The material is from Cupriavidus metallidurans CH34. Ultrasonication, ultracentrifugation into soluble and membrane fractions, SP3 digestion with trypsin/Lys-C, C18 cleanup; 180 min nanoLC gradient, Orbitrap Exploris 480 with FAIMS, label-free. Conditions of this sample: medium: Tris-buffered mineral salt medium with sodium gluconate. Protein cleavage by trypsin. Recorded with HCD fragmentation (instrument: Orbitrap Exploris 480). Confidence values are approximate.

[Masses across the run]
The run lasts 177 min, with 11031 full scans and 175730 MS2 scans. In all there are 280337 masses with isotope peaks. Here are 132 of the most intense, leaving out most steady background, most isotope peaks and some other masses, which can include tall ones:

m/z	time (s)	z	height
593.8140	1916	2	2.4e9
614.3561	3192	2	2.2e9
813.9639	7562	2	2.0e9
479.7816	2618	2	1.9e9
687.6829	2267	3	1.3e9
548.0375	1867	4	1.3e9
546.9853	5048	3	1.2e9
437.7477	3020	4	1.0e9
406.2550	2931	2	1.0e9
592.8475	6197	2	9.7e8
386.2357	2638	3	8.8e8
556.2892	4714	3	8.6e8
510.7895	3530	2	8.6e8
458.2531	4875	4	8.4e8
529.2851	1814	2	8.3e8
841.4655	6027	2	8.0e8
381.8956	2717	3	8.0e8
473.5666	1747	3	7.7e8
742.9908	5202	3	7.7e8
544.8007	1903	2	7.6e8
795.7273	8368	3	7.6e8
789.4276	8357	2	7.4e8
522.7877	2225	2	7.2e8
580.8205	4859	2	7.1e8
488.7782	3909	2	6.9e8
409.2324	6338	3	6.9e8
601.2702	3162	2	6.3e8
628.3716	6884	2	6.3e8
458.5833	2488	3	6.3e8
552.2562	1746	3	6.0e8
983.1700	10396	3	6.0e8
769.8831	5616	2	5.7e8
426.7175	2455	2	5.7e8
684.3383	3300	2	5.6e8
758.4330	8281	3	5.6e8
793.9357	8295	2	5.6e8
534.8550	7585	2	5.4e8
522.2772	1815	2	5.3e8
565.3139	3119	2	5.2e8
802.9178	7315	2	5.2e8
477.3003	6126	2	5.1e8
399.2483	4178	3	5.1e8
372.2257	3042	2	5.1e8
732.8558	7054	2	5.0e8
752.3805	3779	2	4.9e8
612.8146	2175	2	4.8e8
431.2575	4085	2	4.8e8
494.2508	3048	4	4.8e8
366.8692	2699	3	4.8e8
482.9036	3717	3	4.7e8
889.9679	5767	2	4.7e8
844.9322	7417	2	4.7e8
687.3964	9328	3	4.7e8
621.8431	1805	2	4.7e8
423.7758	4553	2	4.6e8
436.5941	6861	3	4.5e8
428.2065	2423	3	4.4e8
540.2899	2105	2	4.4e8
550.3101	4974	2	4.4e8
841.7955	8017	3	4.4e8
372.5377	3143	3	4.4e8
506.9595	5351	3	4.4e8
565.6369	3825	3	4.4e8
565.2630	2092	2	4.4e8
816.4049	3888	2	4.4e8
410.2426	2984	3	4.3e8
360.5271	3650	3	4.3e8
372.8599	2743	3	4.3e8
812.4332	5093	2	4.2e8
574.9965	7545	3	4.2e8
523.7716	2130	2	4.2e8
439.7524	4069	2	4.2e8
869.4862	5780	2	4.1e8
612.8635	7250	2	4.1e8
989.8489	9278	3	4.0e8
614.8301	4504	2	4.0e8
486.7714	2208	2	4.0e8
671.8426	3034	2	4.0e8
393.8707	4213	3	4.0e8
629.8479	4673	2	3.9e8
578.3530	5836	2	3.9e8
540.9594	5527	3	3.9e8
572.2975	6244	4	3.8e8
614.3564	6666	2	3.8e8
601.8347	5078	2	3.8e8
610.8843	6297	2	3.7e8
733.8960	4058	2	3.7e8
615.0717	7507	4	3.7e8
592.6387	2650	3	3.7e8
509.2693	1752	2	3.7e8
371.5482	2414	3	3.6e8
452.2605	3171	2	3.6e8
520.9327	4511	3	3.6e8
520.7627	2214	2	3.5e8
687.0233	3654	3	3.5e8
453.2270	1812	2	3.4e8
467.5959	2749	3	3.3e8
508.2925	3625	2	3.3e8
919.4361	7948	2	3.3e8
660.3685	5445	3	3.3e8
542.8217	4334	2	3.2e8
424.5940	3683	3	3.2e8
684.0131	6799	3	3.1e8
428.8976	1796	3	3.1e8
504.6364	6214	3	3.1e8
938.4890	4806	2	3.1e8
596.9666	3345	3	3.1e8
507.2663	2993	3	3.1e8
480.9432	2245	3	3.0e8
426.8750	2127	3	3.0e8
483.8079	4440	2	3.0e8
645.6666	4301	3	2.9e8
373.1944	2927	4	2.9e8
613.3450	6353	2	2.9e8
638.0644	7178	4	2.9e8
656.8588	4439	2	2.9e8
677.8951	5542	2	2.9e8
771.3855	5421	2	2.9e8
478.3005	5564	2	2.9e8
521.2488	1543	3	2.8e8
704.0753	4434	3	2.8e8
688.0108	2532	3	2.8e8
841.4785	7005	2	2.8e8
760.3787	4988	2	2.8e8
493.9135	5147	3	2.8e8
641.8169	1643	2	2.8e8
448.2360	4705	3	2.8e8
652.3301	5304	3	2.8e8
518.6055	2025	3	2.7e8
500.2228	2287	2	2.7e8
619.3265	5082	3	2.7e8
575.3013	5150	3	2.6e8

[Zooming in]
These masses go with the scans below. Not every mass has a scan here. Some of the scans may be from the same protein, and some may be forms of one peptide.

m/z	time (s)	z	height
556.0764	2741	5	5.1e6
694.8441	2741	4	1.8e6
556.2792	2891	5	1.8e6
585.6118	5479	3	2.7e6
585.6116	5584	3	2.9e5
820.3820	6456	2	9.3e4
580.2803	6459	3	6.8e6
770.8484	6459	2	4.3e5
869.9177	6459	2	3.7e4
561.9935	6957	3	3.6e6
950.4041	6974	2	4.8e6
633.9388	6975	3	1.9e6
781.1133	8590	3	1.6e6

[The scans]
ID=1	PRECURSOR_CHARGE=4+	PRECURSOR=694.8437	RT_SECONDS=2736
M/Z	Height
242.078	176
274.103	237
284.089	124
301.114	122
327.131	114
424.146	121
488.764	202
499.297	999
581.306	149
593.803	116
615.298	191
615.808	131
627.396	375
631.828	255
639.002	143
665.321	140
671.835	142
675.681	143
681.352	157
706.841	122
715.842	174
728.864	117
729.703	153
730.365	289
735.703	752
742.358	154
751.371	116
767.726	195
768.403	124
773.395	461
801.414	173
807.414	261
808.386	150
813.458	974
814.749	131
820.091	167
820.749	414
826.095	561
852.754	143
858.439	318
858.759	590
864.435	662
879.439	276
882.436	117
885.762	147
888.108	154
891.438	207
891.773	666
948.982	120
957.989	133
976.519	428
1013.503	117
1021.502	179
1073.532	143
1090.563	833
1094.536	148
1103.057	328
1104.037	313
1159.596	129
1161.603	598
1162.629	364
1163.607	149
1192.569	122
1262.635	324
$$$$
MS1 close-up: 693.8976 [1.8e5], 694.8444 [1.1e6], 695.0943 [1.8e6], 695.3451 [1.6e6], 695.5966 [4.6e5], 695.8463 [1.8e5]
Interpreted peaks: 499.297 is y4 | 627.396 is y5 +K | 813.458 is y7 +GE | 976.519 is y8 +Y | 488.764 is y8 2+ | 1090.563 is y9 +N | 1161.603 is y10 +A | 581.306 is y10 2+ | 1262.635 is y11 +T | 631.828 is y11 2+ | 728.864 is y13 2+ +GH | 879.439 is y16 2+ +PFG | 681.352 is y18 3+ +QR | 1103.057 is y19 2+ +Y | 735.703 is y19 3+ | 1159.596 is y20 2+ +I | 773.395 is y20 3+ | 826.095 is y22 3+ +GT | 864.435 is y23 3+ +D | 888.108 is y24 3+ +A | 301.114 is b3 +NAD | 808.386 is b15 2+ | 1073.532 is y9-NH3 | 948.982 is y17-NH3 2+ | 1094.536 is y19-NH3 2+ | 284.089 is b3-NH3 | 274.103 is int DGT
Proposed peptides:
* NADGTIYQRPFGGHTANYGEKPVQR | near certain, 99%

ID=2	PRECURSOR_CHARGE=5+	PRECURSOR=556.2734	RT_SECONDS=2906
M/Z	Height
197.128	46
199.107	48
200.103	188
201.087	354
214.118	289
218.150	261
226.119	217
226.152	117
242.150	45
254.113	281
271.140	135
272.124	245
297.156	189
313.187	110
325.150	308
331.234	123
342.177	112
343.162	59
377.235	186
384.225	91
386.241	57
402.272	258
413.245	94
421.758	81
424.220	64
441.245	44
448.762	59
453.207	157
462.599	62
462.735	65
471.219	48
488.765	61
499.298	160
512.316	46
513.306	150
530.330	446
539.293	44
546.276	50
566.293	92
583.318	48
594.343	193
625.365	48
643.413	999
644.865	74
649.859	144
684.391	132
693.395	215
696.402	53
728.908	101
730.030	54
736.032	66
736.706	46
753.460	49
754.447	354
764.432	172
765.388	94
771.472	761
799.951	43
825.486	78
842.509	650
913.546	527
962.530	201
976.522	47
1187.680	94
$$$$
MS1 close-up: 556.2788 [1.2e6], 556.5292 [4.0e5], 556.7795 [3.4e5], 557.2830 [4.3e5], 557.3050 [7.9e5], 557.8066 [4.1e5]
Interpreted peaks: 499.298 is y4 | 976.522 is y8 | 488.765 is y8 2+ | 546.276 is y9 2+ +N(deam) | 736.032 is y19 3+
Proposed peptides:
* NADGTIYQRPFGGHTAN(deam)YGEKPVQR | toss-up, 45%
* N(deam)ADGTIYQRPFGGHTANYGEKPVQR | long shot, 10%
Too few site-determining ions to place the modification firmly.

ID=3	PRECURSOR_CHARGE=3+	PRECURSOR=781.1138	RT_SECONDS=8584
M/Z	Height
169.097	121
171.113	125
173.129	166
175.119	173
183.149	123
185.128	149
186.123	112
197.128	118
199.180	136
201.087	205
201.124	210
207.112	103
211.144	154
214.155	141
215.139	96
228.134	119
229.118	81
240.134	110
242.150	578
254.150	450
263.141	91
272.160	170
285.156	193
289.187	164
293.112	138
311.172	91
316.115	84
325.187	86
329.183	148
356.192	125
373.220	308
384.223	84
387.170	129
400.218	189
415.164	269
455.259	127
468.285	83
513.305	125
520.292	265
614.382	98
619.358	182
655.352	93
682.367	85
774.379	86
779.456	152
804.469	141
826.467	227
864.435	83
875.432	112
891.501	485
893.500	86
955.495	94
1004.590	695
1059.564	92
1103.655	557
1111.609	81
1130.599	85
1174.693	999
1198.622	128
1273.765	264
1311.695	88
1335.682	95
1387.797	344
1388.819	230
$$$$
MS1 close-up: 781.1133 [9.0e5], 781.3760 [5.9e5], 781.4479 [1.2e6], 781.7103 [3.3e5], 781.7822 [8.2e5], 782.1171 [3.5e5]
Interpreted peaks: 175.119 is y1 +R | 373.220 is y3 +PT | 520.292 is y4 +F | 619.358 is y5 +V | 804.469 is y6 +K(cam) | 891.501 is y7 +S | 1004.590 is y8 +L | 1103.655 is y9 +V | 1174.693 is y10 +A | 1273.765 is y11 +V | 1387.797 is y12 +N | 779.456 is y14 2+ +GL | 272.160 is b3 +ASL | 400.218 is b4 +Q | 513.305 is b5 +L | 356.192 is y3-NH3 | 254.150 is b3-H2O | 171.113 is int GL | 173.129 is int SL-CO | 185.128 is int LA | 201.087 is int AE | 201.124 is int SL | 214.155 is int LQ-CO | 228.134 is int LN | 242.150 is int LQ | 285.156 is int GLN | 311.172 is int SLQ-H2O | 329.183 is int SLQ | 384.223 is int GLNV
Proposed peptides:
* ASLQLAEAGLNVAVLSK(cam)VFPTR | very likely, 90%

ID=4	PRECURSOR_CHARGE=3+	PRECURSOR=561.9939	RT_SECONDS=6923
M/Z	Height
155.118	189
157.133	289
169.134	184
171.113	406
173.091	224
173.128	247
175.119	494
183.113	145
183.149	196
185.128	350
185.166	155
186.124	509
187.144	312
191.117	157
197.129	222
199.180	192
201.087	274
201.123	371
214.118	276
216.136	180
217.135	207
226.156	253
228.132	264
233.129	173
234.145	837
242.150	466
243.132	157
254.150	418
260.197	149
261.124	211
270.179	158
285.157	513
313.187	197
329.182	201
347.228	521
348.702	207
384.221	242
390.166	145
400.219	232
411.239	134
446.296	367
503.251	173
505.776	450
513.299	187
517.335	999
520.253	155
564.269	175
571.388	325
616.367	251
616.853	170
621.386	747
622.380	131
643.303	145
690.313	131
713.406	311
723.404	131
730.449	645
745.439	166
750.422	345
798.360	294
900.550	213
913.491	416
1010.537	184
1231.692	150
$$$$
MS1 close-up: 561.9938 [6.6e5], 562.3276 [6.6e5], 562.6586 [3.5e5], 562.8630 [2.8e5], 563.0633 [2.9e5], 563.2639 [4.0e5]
Relative to scan 3, this peptide measures about 657.36 Da lighter. Shared peaks include that scan's b4 and b5. Moved by the same mass: that scan's y7 to 234.145 (y2 here), y8 to 347.228 (y3 here), y9 to 446.296 (y4 here), y10 to 517.335 (y5 here), y12 to 730.449 (y7 here).
Interpreted peaks: 234.145 is y2 +SK | 347.228 is y3 +L | 446.296 is y4 +V | 517.335 is y5 +A | 730.449 is y7 +NV | 900.550 is y9 +GL | 400.219 is b4 | 513.299 is b5 +L | 216.136 is y2-H2O | 254.150 is b3-H2O | 242.150 is int AGL | 270.179 is int VAV | 285.157 is int GLN | 313.187 is int QLA | 329.182 is int SLQ | 384.221 is int GLNV
Proposed peptides:
* ASLQLAEAGLNVAVLSK | near certain, 99%

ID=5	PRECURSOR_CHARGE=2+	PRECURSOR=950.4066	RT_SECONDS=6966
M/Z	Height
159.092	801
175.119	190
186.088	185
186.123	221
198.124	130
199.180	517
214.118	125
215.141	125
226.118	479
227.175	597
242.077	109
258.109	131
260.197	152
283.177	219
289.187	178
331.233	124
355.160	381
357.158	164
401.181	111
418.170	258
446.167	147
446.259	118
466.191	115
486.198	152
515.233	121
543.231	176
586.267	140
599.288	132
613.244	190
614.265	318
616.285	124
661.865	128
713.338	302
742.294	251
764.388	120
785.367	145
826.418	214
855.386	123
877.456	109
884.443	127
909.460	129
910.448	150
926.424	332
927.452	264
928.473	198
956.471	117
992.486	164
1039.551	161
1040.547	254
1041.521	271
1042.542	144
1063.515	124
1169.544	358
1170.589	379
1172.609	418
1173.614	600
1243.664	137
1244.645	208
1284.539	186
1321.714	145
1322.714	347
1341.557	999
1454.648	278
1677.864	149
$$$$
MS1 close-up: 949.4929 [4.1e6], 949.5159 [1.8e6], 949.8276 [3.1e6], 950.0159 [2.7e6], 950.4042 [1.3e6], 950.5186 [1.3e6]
Interpreted peaks: 175.119 is y1 +R | 466.191 is y3 +MC(cam) | 742.294 is y5 +EF | 855.386 is y6 +I | 926.424 is y7 +A | 1284.539 is y10 +DQD | 1341.557 is y11 +G | 1454.648 is y12 +L | 446.167 is b4 | 242.077 is b3-H2O | 418.170 is a4 | 159.092 is imm(W)
Proposed peptides:
* GSDWLGDQDAIEFMC(cam)R | near certain, 99%

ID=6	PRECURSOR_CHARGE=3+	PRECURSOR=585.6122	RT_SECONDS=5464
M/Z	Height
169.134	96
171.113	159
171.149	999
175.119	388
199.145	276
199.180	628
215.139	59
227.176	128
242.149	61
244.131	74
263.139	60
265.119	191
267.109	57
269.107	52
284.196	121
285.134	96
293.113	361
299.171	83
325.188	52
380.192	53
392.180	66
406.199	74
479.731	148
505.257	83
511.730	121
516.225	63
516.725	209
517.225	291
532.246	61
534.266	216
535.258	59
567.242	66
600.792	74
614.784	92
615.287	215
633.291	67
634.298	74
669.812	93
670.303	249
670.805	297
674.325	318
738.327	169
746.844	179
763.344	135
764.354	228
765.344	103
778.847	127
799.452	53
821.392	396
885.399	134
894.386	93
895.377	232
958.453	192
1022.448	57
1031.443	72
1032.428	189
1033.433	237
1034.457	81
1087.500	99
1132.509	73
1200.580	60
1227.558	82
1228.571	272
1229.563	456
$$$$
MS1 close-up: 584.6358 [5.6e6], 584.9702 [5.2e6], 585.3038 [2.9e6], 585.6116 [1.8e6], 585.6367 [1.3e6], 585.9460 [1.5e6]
Interpreted peaks: 175.119 is y1 +R | 534.266 is y4 +PFD | 738.327 is y6 +GM(ox) | 885.399 is y7 +F | 1022.448 is y8 +H | 511.730 is y8 2+ | 778.847 is y12 2+ | 199.145 is b2 +VV | 674.325 is y6-CH4SO | 821.392 is y7-CH4SO | 958.453 is y8-CH4SO | 479.731 is y8-CH4SO 2+ | 1087.500 is y9-CH4SO | 567.242 is y9-H2O 2+ | 1200.580 is y10-CH4SO | 746.844 is y12-CH4SO 2+ | 171.149 is a2 | 380.192 is int LEH | 392.180 is int VYE | 406.199 is int YEL
Proposed peptides:
* VVYELEHFGM(ox)PFDR | very likely, 90%
Probably mixed in: LLGLQPVHMEEGLC(cam)R, 3+, precursor 584.64. Ions: 227.176 is b2 | 284.196 is b3 | 505.257 is y4 | 634.298 is y5 | 763.344 is y6 | 894.386 is y7 | 1031.443 is y8 | 1227.558 is y10

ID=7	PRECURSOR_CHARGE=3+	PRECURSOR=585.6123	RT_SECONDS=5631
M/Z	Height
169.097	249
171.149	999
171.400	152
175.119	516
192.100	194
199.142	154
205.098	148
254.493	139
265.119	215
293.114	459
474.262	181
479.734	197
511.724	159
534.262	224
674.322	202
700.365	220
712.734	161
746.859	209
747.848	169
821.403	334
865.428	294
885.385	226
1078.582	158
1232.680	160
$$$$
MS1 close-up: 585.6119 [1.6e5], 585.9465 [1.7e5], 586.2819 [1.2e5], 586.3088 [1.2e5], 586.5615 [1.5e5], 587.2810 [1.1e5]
The same precursor as scan 6, but 3 min later. Recurring here: scan 6's b2, y1, y4, y7 and y8 2+.
Interpreted peaks: 175.119 is y1 +R | 534.262 is y4 +PFD | 885.385 is y7 +FGM(ox) | 511.724 is y8 2+ +H | 199.142 is b2 +VV | 674.322 is y6-CH4SO | 171.149 is a2
Proposed peptides:
* VVYELEHFGM(ox)PFDR | very likely, 90%

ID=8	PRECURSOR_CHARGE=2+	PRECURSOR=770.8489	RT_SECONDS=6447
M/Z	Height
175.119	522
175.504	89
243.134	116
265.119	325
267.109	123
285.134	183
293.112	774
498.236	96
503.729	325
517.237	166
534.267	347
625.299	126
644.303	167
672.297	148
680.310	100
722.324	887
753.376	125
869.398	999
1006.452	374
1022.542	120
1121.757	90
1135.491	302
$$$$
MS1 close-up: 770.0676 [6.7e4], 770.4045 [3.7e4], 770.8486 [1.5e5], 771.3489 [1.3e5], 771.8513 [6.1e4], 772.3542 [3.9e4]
Interpreted peaks: 175.119 is y1 +R | 534.267 is y4 +PFD | 722.324 is y6 +GM | 869.398 is y7 +F | 1006.452 is y8 +H | 503.729 is y8 2+ | 1135.491 is y9 +E | 293.112 is b2 +YE | 672.297 is b5 +LEH | 680.310 is y11-H2O 2+ | 265.119 is a2 | 644.303 is a5 | 243.134 is int EL | 267.109 is int EH | 285.134 is int HF
Proposed peptides:
* YELEHFGMPFDR | near certain, 99%

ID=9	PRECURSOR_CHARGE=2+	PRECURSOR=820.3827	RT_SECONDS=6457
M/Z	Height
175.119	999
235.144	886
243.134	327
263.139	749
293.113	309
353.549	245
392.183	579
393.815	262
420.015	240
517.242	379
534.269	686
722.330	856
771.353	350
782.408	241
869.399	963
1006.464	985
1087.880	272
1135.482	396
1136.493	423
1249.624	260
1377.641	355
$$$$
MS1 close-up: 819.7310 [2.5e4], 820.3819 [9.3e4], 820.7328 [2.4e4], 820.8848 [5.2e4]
Against scan 8, this peptide measures about 99.07 Da heavier. Recurring here: that scan's y1, y4, y6, y7 and y8. Moved by the same mass: that scan's b2 to 392.183 (b3 here).
Interpreted peaks: 175.119 is y1 +R | 534.269 is y4 +PFD | 722.330 is y6 +GM | 869.399 is y7 +F | 1006.464 is y8 +H | 1377.641 is y11 +ELE | 263.139 is b2 +VY | 392.183 is b3 +E | 517.242 is y4-NH3 | 235.144 is a2 | 243.134 is int EL | 293.113 is int YE
Proposed peptides:
* VYELEHFGMPFDR | near certain, 99%

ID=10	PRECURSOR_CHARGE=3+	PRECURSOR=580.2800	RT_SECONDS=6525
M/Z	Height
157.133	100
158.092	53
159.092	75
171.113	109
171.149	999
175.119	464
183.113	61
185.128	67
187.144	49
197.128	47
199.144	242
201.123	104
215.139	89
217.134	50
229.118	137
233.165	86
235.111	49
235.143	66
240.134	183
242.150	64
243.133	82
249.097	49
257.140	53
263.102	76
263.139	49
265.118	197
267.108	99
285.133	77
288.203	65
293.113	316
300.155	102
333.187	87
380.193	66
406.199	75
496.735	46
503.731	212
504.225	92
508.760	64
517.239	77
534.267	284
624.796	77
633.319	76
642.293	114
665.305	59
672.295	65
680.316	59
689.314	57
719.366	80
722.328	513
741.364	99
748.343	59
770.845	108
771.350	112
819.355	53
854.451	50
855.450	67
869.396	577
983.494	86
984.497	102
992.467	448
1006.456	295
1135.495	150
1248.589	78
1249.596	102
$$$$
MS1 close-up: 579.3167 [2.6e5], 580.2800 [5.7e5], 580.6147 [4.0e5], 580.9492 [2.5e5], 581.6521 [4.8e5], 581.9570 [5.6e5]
Relative to scan 6, this peptide measures about 16.00 Da lighter. Shared peaks include scan 6's b2, y1 and y4. Shifted by that mass, divided by the ion's charge: that scan's y6 to 722.328, y7 to 869.396, y8 to 1006.456, y8 2+ to 503.731, y12 2+ to 770.845.
Interpreted peaks: 175.119 is y1 +R | 534.267 is y4 +PFD | 665.305 is y5 +M | 722.328 is y6 +G | 869.396 is y7 +F | 1006.456 is y8 +H | 503.731 is y8 2+ | 1135.495 is y9 +E | 1248.589 is y10 +L | 624.796 is y10 2+ | 689.314 is y11 2+ +E | 770.845 is y12 2+ +Y | 199.144 is b2 +VV | 158.092 is y1-NH3 | 517.239 is y4-NH3 | 680.316 is y11-H2O 2+ | 171.149 is a2 | 215.139 is int EL-CO | 235.143 is int VY-CO | 243.133 is int EL | 249.097 is int EH-H2O | 257.140 is int HF-CO | 263.102 is int FD | 263.139 is int VY | 265.118 is int YE-CO | 267.108 is int EH | 285.133 is int HF | 293.113 is int YE | 380.193 is int LEH | 406.199 is int YEL | 771.350 is y12 2+ isotope | 1249.596 is y10 isotope
Proposed peptides:
* VVYELEHFGMPFDR | near certain, 99%
Probably mixed in: LGIALDAVEIVHGDTGR, 3+, precursor 579.32. Ions: 171.113 is b2 | 333.187 is y3 | 642.293 is y6 | 741.364 is y7 | 854.451 is y8 | 983.494 is y9

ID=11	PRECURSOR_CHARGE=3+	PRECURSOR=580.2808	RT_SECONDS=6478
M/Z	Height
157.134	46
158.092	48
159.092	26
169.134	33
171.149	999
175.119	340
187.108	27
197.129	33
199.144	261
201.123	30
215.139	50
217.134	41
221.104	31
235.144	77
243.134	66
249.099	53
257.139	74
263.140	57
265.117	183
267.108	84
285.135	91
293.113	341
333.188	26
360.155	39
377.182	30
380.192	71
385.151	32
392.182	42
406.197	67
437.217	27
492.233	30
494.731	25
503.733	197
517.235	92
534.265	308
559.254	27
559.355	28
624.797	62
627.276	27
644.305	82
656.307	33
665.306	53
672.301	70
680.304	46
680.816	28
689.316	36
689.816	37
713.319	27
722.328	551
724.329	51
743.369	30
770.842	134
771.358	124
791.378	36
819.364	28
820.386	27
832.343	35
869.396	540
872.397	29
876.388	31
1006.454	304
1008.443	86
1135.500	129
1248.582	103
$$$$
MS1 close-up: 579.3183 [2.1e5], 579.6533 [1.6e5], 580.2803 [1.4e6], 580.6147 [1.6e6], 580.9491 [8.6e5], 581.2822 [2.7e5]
The same precursor as scan 10. Shared peaks include that scan's y7, y8, y8 2+, y9, y10, y10 2+, y11 2+ and y12 2+.
Interpreted peaks: 175.119 is y1 +R | 437.217 is y3 +FD | 534.265 is y4 +P | 665.306 is y5 +M | 722.328 is y6 +G | 869.396 is y7 +F | 1006.454 is y8 +H | 503.733 is y8 2+ | 1135.500 is y9 +E | 1248.582 is y10 +L | 624.797 is y10 2+ | 689.316 is y11 2+ +E | 770.842 is y12 2+ +Y | 820.386 is y13 2+ +V | 199.144 is b2 +VV | 158.092 is y1-NH3 | 517.235 is y4-NH3 | 494.731 is y8-H2O 2+ | 680.304 is y11-H2O 2+ | 171.149 is a2 | 215.139 is int EL-CO | 235.144 is int VY-CO | 243.134 is int EL | 249.099 is int EH-H2O | 257.139 is int HF-CO | 263.140 is int VY | 265.117 is int YE-CO | 267.108 is int EH | 285.135 is int HF | 293.113 is int YE | 360.155 is int PFD | 380.192 is int LEH | 392.182 is int VYE | 406.197 is int YEL | 689.816 is y11 2+ isotope
Proposed peptides:
* VVYELEHFGMPFDR | near certain, 99%

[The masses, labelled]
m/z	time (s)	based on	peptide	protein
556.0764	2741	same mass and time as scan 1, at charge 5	NADGTIYQRPFGGHTANYGEKPVQR	sdhA
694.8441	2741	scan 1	NADGTIYQRPFGGHTANYGEKPVQR	sdhA
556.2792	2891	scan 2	NADGTIYQRPFGGHTAN(deam)YGEKPVQR (only a guess)	sdhA, if the peptide is right
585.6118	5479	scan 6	VVYELEHFGM(ox)PFDR	sdhA
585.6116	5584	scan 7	VVYELEHFGM(ox)PFDR	sdhA
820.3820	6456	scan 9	VYELEHFGMPFDR	sdhA
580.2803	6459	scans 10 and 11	VVYELEHFGMPFDR	sdhA
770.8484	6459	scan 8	YELEHFGMPFDR	sdhA
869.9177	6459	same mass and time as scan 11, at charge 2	VVYELEHFGMPFDR	sdhA
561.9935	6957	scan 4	ASLQLAEAGLNVAVLSK	sdhA
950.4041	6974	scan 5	GSDWLGDQDAIEFMC(cam)R	sdhA
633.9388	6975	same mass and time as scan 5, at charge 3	GSDWLGDQDAIEFMC(cam)R	sdhA
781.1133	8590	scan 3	ASLQLAEAGLNVAVLSK(cam)VFPTR	sdhA

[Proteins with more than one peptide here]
- Scans 1, 3, 4, 5, 6, 7, 8, 9, 10 and 11: 7 peptides of Succinate dehydrogenase flavoprotein subunit (sdhA, Q1LKG5). These scans cover residues 27-48, 80-95 and 100-138 of its 592 residues. Scan 2 may belong here too.